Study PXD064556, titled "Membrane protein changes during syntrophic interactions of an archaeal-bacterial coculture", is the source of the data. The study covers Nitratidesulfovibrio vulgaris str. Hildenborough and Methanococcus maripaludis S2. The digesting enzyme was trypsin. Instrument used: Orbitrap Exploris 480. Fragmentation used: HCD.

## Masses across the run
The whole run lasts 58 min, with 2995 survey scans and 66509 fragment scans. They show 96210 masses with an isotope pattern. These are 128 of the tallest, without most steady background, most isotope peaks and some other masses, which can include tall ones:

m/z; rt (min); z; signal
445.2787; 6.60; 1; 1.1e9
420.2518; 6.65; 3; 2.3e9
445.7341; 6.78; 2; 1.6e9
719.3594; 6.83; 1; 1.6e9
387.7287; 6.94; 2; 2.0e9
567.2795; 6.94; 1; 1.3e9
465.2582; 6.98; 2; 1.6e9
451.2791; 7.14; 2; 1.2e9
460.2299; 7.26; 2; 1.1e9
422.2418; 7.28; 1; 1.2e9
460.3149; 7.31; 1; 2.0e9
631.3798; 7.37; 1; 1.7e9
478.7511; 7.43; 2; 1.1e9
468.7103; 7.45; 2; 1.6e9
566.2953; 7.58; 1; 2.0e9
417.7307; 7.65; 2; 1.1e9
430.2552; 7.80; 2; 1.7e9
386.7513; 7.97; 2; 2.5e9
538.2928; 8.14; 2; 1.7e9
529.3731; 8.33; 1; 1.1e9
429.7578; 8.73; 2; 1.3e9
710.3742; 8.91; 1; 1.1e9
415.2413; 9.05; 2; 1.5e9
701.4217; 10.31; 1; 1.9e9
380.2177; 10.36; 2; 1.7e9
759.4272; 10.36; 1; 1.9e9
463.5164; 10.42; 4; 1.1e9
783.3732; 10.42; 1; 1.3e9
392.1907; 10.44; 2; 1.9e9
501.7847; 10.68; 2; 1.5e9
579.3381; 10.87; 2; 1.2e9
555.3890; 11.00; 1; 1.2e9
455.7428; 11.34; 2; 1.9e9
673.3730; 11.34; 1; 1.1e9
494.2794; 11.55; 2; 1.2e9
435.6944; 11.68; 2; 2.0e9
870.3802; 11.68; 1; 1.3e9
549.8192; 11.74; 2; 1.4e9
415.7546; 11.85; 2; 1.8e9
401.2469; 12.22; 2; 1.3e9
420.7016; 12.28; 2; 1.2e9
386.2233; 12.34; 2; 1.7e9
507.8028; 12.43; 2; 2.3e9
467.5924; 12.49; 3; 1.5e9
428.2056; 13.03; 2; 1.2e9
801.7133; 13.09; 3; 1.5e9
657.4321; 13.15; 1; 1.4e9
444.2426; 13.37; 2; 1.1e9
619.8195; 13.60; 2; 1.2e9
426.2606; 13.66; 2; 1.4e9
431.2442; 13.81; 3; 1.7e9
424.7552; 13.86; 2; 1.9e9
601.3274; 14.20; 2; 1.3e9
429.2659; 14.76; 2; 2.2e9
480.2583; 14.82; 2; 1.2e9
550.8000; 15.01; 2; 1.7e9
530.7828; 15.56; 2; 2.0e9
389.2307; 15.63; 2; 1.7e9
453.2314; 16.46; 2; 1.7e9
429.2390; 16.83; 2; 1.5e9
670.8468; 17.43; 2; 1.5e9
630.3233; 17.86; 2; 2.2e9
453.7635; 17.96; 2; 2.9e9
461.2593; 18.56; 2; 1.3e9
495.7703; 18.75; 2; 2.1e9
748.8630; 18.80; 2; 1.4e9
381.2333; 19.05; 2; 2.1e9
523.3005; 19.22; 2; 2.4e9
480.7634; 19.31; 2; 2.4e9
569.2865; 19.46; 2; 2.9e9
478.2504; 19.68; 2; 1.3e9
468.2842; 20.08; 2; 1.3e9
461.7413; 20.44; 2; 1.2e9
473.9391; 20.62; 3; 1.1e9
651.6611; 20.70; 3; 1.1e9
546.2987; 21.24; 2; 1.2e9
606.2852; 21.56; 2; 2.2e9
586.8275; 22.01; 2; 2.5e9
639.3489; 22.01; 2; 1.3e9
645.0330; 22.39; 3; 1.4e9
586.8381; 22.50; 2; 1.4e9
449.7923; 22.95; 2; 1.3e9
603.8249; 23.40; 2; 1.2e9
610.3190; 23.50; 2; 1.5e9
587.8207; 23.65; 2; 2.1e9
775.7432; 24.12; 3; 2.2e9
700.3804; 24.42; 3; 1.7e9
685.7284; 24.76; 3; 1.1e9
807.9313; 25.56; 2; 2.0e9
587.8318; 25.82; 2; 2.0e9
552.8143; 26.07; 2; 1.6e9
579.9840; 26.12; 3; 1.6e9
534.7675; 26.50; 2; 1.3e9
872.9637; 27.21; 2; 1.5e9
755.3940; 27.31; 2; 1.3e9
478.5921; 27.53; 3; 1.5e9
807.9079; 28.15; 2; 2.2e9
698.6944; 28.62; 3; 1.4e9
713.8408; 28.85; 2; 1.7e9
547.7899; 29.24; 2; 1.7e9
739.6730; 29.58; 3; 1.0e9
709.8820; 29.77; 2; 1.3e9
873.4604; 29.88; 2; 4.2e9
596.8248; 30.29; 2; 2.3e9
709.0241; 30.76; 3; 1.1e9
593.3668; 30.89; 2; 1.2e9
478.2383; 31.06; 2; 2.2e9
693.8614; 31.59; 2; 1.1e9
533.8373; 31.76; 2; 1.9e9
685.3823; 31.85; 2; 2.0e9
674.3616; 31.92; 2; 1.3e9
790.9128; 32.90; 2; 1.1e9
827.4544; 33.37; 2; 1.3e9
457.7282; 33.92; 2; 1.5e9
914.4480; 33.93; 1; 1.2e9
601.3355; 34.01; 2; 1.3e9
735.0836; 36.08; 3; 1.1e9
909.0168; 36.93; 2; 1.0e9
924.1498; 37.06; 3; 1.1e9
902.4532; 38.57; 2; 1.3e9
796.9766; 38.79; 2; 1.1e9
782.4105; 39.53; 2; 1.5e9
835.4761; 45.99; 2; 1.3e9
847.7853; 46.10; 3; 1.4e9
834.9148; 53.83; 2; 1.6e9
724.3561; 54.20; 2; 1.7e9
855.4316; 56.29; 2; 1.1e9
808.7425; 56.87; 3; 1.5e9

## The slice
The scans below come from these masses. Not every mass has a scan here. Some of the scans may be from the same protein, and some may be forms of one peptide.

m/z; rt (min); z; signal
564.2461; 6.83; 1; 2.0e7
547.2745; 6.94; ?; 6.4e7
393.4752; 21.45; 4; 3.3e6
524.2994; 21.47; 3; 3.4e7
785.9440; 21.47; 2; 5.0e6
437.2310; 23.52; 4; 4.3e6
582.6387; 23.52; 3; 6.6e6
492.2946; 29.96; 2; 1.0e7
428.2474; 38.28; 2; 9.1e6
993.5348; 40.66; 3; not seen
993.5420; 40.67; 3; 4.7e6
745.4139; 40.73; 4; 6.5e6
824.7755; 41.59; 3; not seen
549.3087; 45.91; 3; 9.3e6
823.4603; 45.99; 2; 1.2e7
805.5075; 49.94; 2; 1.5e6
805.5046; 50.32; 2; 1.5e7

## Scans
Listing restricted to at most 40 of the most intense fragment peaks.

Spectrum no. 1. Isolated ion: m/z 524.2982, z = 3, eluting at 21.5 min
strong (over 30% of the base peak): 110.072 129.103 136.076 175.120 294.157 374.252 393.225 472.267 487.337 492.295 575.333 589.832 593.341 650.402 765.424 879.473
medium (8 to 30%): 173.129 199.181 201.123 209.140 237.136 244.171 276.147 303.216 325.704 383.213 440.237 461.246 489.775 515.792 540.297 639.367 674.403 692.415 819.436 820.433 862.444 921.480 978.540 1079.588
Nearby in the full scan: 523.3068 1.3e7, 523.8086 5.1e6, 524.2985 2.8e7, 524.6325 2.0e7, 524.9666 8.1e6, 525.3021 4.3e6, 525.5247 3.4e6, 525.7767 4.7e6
Proposed peptide: GVHVVTVNDYLAKR (99%)
Peaks accounted for: 110.072 immonium H, 129.103 a2, 136.076 immonium Y, 173.129 internal VT-CO, 175.120 y1, 201.123 internal VT, 209.140 internal VH-CO, 237.136 internal VH, 244.171 y4^2+, 276.147 b3-H2O, 294.157 b3, 303.216 y2, 325.704 y5^2+, 374.252 y3, 383.213 y6^2+, 393.225 b4, 440.237 y7^2+, 461.246 b9^2+, 472.267 y12^3+, 487.337 y4, 489.775 y8^2+, 492.295 b5, 540.297 y9^2+, 575.333 b6-H2O, 589.832 y10^2+, 593.341 b6, 639.367 y11^2+, 650.402 y5, 674.403 b7-H2O, 692.415 b7, 765.424 y6, 862.444 y7-NH3, 879.473 y7, 921.480 b9, 978.540 y8, 1079.588 y9

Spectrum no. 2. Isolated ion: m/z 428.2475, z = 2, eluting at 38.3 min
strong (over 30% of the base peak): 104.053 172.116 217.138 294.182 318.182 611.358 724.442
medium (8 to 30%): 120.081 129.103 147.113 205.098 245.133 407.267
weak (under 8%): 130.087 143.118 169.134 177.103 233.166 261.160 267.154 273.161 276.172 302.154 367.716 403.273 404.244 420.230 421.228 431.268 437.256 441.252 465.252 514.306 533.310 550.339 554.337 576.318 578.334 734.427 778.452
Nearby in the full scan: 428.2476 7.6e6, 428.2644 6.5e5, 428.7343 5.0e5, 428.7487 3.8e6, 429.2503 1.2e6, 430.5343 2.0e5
Proposed peptide: MLGFLFK (99%)
Peaks accounted for: 104.053 immonium M, 120.081 immonium F, 129.103 y1-H2O, 130.087 y1-NH3, 147.113 y1, 177.103 internal GF-CO, 205.098 internal GF, 217.138 a2, 233.166 internal FL-CO, 245.133 b2, 261.160 internal FL, 276.172 y2-H2O, 294.182 y2, 302.154 b3, 318.182 internal LGF, 407.267 y3, 431.268 internal LGFL, 465.252 internal GFLF, 554.337 y4, 611.358 y5, 724.442 y6

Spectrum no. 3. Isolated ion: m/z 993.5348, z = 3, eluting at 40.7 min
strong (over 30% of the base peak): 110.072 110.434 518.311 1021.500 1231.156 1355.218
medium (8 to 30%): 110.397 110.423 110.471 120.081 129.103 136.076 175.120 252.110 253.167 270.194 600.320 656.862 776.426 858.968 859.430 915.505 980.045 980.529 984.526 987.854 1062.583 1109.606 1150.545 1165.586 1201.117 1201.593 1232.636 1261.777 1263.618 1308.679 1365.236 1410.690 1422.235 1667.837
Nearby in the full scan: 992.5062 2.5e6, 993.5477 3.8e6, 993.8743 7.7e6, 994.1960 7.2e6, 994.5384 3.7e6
Proposed peptide: LRPIVAAINALEPQMQSLRDEDFPVR (60%)
Peaks accounted for: 120.081 immonium F, 175.120 y1, 253.167 b2-NH3, 270.194 b2, 518.311 y4, 859.430 y14^2+, 987.854 p-NH3^3+, 1231.156 b22^2+, 1261.777 b12, 1355.218 y24^2+

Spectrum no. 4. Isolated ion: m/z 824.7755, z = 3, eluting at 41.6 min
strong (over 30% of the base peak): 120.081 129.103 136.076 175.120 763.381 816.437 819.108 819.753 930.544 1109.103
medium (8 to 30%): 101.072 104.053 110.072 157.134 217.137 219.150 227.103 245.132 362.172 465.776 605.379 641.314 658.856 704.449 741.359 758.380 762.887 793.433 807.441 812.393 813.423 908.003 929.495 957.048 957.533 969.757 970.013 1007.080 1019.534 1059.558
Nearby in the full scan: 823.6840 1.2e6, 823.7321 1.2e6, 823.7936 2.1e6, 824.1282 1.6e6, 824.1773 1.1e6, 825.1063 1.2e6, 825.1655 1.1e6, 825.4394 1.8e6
Proposed peptide: QQVEEGRKLDDMLPEVFALVR (60%)
Peaks accounted for: 101.072 a1, 104.053 immonium M, 120.081 immonium F, 175.120 y1, 217.137 internal ML-CO, 227.103 internal PE, 245.132 internal ML, 465.776 y8^2+, 605.379 y5, 641.314 b11-NH3^2+, 704.449 y6, 762.887 b13-H2O^2+, 930.544 y8

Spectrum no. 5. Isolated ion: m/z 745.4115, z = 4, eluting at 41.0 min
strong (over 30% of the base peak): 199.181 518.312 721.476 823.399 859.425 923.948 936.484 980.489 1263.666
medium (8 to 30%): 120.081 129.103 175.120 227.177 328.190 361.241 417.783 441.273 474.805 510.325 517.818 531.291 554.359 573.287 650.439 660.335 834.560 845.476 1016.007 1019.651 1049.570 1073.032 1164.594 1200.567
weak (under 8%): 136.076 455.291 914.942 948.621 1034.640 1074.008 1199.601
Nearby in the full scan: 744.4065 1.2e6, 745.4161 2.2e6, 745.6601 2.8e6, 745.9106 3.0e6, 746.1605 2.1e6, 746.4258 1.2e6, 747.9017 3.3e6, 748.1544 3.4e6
Proposed peptide: LRPIVAAINALEPQMQSLRDEDFPVR (90%)
Peaks accounted for: 120.081 immonium F, 175.120 y1, 361.241 b7^2+, 417.783 b8^2+, 474.805 b9^2+, 510.325 b10^2+, 518.312 y4, 573.287 y14^3+, 650.439 b6, 721.476 b7, 834.560 b8, 859.425 y14^2+, 914.942 y15-H2O^2+, 923.948 y15^2+, 980.489 y16^2+, 1016.007 y17^2+, 1019.651 b10, 1073.032 y18^2+
Probable second peptide in the scan: LIVDLIYEGGLER, 2+, precursor 745.42. Ions: 227.177 b2, 441.273 b4, 531.291 y5, 554.359 b5, 660.335 y6, 823.399 y7, 936.484 y8, 1049.570 y9, 1164.594 y10, 1263.666 y11

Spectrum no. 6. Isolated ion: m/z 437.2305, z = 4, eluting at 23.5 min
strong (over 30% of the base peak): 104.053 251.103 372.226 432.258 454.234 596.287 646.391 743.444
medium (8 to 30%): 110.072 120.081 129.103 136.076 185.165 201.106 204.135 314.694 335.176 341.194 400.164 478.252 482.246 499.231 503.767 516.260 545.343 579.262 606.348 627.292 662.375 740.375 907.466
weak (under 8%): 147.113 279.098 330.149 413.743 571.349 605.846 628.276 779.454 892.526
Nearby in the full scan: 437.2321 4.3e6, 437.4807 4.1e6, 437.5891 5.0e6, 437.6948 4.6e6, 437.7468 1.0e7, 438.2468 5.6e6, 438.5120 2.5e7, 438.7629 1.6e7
Proposed peptide: HFDVQLVGGMALHHGK (99%)
Peaks accounted for: 104.053 immonium M, 110.072 immonium H, 120.081 immonium F, 129.103 y1-H2O, 147.113 y1, 204.135 y2, 341.194 y3, 400.164 b3, 454.234 y9^2+, 478.252 y4, 499.231 b4, 503.767 y10^2+, 627.292 b5, 662.375 y6, 740.375 b6, 907.466 y9
Probable second peptide in the scan: MPTISGLR, 2+, precursor 437.75. Ions: 330.149 b3, 432.258 y4, 545.343 y5, 646.391 y6, 743.444 y7

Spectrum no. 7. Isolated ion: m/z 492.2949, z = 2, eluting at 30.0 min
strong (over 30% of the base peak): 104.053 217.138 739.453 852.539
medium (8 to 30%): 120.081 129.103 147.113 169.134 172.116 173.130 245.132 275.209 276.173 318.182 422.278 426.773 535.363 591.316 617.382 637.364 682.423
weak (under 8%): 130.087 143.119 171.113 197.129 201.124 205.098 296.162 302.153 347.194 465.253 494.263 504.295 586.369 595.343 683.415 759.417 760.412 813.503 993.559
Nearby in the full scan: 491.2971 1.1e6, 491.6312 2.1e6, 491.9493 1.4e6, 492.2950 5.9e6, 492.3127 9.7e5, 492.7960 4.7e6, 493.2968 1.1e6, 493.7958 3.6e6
Against scan 2, this peptide measures about 128.09 Da heavier. Shared peaks include that scan's b2, b3 and y1. Moved by the same mass: that scan's y2 to 422.278 (y3 here), y3 to 535.363 (y4 here), y5 to 739.453 (y6 here), y6 to 852.539 (y7 here).
Proposed peptide: MLGFLFKK (99%)
Peaks accounted for: 104.053 immonium M, 120.081 immonium F, 129.103 y1-H2O, 130.087 y1-NH3, 143.119 internal LG-CO, 147.113 y1, 171.113 internal LG, 205.098 internal GF, 217.138 a2, 245.132 b2, 275.209 y2, 276.173 internal FK, 302.153 b3, 318.182 internal LGF, 422.278 y3, 426.773 y7^2+, 465.253 internal GFLF, 535.363 y4, 739.453 y6, 852.539 y7

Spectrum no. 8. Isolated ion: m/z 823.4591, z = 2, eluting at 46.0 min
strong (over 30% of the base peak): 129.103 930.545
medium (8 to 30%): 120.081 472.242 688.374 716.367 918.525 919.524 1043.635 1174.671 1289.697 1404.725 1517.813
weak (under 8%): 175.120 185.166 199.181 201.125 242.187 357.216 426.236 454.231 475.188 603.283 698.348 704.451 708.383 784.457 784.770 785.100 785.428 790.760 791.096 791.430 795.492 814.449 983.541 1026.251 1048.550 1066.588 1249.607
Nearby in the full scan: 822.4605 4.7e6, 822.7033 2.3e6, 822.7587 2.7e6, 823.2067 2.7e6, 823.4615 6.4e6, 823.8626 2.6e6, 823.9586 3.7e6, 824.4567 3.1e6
Proposed peptide: KLDDMLPEVFALVR (99%)
Peaks accounted for: 120.081 immonium F, 175.120 y1, 242.187 b2, 357.216 b3, 454.231 b4-H2O, 472.242 b4, 475.188 internal LDDM, 603.283 b5, 688.374 a6, 704.451 y6, 716.367 b6, 814.449 p-H2O^2+, 930.545 y8, 1043.635 y9, 1174.671 y10, 1289.697 y11, 1404.725 y12, 1517.813 y13

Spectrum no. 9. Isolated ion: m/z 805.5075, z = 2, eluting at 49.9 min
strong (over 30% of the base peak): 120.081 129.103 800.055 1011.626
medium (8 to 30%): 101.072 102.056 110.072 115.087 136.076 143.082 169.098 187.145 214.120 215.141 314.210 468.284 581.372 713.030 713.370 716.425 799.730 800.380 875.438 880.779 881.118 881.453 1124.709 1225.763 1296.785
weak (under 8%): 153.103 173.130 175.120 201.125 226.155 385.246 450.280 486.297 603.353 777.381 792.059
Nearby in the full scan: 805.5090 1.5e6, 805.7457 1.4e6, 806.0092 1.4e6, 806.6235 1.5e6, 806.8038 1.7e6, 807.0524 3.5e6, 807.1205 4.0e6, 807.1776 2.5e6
Proposed peptide: TLVATLPVVLNALTGK (90%)
Peaks accounted for: 129.103 y1-H2O, 187.145 a2, 215.141 b2, 314.210 b3, 385.246 b4, 468.284 b5-H2O, 486.297 b5, 581.372 b6-H2O, 603.353 y6, 716.425 y7, 1011.626 y10, 1124.709 y11, 1225.763 y12, 1296.785 y13

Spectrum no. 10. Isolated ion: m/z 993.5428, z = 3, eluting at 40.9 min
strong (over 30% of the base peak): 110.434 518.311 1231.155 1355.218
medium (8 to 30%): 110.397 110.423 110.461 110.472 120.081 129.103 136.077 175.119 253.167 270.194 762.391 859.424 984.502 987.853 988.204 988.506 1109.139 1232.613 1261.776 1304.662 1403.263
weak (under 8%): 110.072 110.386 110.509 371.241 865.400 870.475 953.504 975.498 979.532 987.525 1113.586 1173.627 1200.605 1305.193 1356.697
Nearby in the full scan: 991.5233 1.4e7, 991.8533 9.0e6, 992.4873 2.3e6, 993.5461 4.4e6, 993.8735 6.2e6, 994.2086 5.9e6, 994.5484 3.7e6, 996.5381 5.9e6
Same neutral mass as scan 5, in a different charge state and at about the same time. Recurring here: scan 5's y1, y4 and y14^2+.
Proposed peptide: LRPIVAAINALEPQMQSLRDEDFPVR (90%)
Peaks accounted for: 120.081 immonium F, 175.119 y1, 253.167 b2-NH3, 270.194 b2, 371.241 y3, 518.311 y4, 762.391 y6, 859.424 y14^2+, 987.525 p-H2O^3+, 987.853 p-NH3^3+, 1173.627 b21^2+, 1200.605 y21^2+, 1231.155 b22^2+, 1261.776 b12, 1304.662 b23^2+, 1355.218 y24^2+

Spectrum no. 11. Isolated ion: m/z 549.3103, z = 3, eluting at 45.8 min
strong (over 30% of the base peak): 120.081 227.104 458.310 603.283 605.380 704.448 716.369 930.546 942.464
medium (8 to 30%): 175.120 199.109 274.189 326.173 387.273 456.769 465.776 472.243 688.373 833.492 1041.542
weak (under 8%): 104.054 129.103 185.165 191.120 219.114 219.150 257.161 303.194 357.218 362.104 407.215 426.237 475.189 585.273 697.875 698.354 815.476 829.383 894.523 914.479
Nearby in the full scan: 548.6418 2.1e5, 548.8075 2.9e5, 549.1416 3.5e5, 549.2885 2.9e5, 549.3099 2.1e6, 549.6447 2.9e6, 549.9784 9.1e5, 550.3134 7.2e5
The same neutral mass as scan 8, in a different charge state and at about the same time. The peaks in common include that scan's b3, b4, b5, b6, y1, y6 and y8.
Proposed peptide: KLDDMLPEVFALVR (99%)
Peaks accounted for: 104.054 immonium M, 120.081 immonium F, 175.120 y1, 191.120 internal FA-CO, 199.109 internal PE-CO, 219.114 internal FA, 227.104 internal PE, 257.161 y2-NH3, 274.189 y2, 303.194 y5^2+, 326.173 internal PEV, 357.218 b3, 362.104 internal DDM, 387.273 y3, 407.215 b7^2+, 456.769 y8-H2O^2+, 458.310 y4, 465.776 y8^2+, 472.243 b4, 475.189 internal LDDM, 585.273 b5-H2O, 603.283 b5, 605.380 y5, 688.373 a6, 698.354 b6-H2O, 704.448 y6, 716.369 b6, 815.476 y7-H2O, 833.492 y7, 930.546 y8, 942.464 b8, 1041.542 b9

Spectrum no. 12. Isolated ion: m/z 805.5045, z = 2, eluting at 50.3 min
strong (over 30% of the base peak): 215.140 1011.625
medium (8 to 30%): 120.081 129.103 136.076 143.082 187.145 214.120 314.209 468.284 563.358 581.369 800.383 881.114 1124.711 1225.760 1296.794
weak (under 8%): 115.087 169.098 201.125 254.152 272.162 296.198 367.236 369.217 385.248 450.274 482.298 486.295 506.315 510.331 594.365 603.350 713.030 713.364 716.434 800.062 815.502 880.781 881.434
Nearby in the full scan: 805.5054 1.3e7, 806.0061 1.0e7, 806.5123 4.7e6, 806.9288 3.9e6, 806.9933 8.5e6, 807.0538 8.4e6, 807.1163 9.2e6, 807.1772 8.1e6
The same precursor as scan 9 and at about the same time. Shared peaks include that scan's b4, b5, y6, y7, y10, y11, y12 and y13.
Proposed peptide: TLVATLPVVLNALTGK (99%)
Peaks accounted for: 129.103 y1-H2O, 187.145 a2, 215.140 b2, 254.152 internal VAT-H2O, 272.162 internal VAT, 296.198 b3-H2O, 314.209 b3, 367.236 b4-H2O, 385.248 b4, 468.284 b5-H2O, 486.295 b5, 506.315 y10^2+, 581.369 b6-H2O, 594.365 internal PVVLNA, 603.350 y6, 716.434 y7, 815.502 y8, 1011.625 y10, 1124.711 y11, 1225.760 y12, 1296.794 y13

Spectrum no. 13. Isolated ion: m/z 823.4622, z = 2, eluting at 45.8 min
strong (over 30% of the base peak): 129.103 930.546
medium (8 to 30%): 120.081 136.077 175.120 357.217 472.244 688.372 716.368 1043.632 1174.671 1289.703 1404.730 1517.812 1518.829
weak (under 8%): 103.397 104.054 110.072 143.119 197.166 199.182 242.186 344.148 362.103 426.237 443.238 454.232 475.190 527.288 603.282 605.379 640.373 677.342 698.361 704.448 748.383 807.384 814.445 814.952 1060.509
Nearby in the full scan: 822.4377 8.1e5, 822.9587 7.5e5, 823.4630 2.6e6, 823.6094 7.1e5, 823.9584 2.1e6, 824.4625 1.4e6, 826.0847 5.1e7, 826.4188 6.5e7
Same neutral mass as scan 11, in a different charge state and at about the same time. Recurring here: scan 11's b3, b4, b5, b6, y1, y5, y6 and y8.
Proposed peptide: KLDDMLPEVFALVR (99%)
Peaks accounted for: 104.054 immonium M, 120.081 immonium F, 175.120 y1, 242.186 b2, 344.148 internal LDD, 357.217 b3, 362.103 internal DDM, 454.232 b4-H2O, 472.244 b4, 475.190 internal LDDM, 603.282 b5, 605.379 y5, 688.372 a6, 698.361 b6-H2O, 704.448 y6, 716.368 b6, 814.445 p-H2O^2+, 814.952 p-NH3^2+, 930.546 y8, 1043.632 y9, 1174.671 y10, 1289.703 y11, 1404.730 y12, 1517.812 y13

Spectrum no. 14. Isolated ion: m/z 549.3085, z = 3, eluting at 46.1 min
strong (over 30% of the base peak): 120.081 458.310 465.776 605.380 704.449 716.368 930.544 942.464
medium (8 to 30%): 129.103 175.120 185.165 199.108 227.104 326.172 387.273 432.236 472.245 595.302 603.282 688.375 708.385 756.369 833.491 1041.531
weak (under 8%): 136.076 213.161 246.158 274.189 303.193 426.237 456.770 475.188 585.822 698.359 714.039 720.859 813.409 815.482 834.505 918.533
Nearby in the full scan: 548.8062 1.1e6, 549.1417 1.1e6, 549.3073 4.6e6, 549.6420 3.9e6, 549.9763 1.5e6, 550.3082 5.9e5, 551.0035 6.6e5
Same neutral mass as scan 8, at another charge and at about the same time. The peaks in common include that scan's b4, b5, b6, y1, y6 and y8.
Proposed peptide: KLDDMLPEVFALVR (99%)
Peaks accounted for: 120.081 immonium F, 175.120 y1, 185.165 internal LV-CO, 199.108 internal PE-CO, 213.161 internal LV, 227.104 internal PE, 274.189 y2, 303.193 y5^2+, 326.172 internal PEV, 387.273 y3, 456.770 y8-H2O^2+, 458.310 y4, 465.776 y8^2+, 472.245 b4, 475.188 internal LDDM, 603.282 b5, 605.380 y5, 688.375 a6, 698.359 b6-H2O, 704.449 y6, 716.368 b6, 815.482 y7-H2O, 833.491 y7, 930.544 y8, 942.464 b8, 1041.531 b9

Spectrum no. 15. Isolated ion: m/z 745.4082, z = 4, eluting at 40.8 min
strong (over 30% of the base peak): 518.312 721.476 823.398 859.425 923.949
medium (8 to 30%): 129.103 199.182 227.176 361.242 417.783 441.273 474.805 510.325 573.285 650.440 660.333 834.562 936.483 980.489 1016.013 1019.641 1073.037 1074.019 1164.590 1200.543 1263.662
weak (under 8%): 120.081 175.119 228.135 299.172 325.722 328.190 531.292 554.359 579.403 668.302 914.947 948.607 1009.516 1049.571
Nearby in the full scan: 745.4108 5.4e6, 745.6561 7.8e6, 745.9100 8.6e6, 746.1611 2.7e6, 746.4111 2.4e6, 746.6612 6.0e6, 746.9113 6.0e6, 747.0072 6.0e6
The same neutral mass as scan 10, at another charge and at about the same time. The peaks in common include scan 10's y1, y4 and y14^2+.
Proposed peptide: LRPIVAAINALEPQMQSLRDEDFPVR (90%)
Peaks accounted for: 120.081 immonium F, 175.119 y1, 228.135 internal IN, 299.172 internal AIN, 325.722 b6^2+, 361.242 b7^2+, 417.783 b8^2+, 474.805 b9^2+, 510.325 b10^2+, 518.312 y4, 573.285 y14^3+, 579.403 b5, 650.440 b6, 721.476 b7, 834.562 b8, 859.425 y14^2+, 914.947 y15-H2O^2+, 923.949 y15^2+, 948.607 b9, 980.489 y16^2+, 1016.013 y17^2+, 1019.641 b10, 1073.037 y18^2+
Probable second peptide in the scan: LIVDLIYEGGLER, 2+, precursor 745.42. Ions: 227.176 b2, 441.273 b4, 531.292 y5, 554.359 b5, 660.333 y6, 823.398 y7, 936.483 y8, 1049.571 y9, 1164.590 y10, 1263.662 y11

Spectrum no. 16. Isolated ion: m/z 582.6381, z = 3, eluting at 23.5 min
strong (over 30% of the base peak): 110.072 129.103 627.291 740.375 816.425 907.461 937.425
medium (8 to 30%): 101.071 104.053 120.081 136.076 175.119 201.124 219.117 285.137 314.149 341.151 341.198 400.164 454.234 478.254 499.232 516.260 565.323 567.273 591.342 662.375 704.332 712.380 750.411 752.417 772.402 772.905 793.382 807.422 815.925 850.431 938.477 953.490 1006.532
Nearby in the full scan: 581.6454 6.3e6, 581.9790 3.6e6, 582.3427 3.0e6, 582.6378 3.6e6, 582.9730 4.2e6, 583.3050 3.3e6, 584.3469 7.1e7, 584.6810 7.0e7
The same neutral mass as scan 6, in a different charge state and at about the same time. Recurring here: scan 6's b4, b5, b6, y3, y4, y6, y9 and y9^2+.
Proposed peptide: HFDVQLVGGMALHHGK (99%)
Peaks accounted for: 101.071 immonium Q, 104.053 immonium M, 110.072 immonium H, 120.081 immonium F, 129.103 y1-H2O, 285.137 b2, 314.149 b5^2+, 341.198 y3, 400.164 b3, 454.234 y9^2+, 478.254 y4, 499.232 b4, 591.342 y5, 627.291 b5, 662.375 y6, 712.380 a6, 740.375 b6, 850.431 y8, 907.461 y9, 953.490 b9, 1006.532 y10

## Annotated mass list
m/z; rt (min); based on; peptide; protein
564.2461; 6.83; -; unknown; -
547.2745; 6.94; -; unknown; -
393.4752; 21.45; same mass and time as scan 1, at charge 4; GVHVVTVNDYLAKR; secA
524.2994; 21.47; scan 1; GVHVVTVNDYLAKR; secA
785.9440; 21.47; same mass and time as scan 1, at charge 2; GVHVVTVNDYLAKR; secA
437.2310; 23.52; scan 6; HFDVQLVGGMALHHGK; secA
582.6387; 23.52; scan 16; HFDVQLVGGMALHHGK; secA
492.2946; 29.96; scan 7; MLGFLFKK; secA
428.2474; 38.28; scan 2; MLGFLFK; secA
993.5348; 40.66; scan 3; LRPIVAAINALEPQMQSLRDEDFPVR (uncertain); secA, if the peptide is right
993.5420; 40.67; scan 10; LRPIVAAINALEPQMQSLRDEDFPVR; secA
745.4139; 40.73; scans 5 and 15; LRPIVAAINALEPQMQSLRDEDFPVR; secA
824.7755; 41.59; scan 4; QQVEEGRKLDDMLPEVFALVR (uncertain); secA, if the peptide is right
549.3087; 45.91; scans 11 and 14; KLDDMLPEVFALVR; secA
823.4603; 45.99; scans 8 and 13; KLDDMLPEVFALVR; secA
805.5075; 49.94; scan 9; TLVATLPVVLNALTGK; secA
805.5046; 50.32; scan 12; TLVATLPVVLNALTGK; secA

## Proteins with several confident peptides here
- Scans 1, 2, 5, 6, 7, 8, 9, 10, 11, 12, 13, 14, 15 and 16: 7 peptides of Protein translocase subunit SecA (secA, Q72DV4, Nitratidesulfovibrio vulgaris). These scans cover residues 1-8, 21-46, 59-72, 83-98 and 109-138 of its 833 residues. Scans 3 and 4 may belong here too.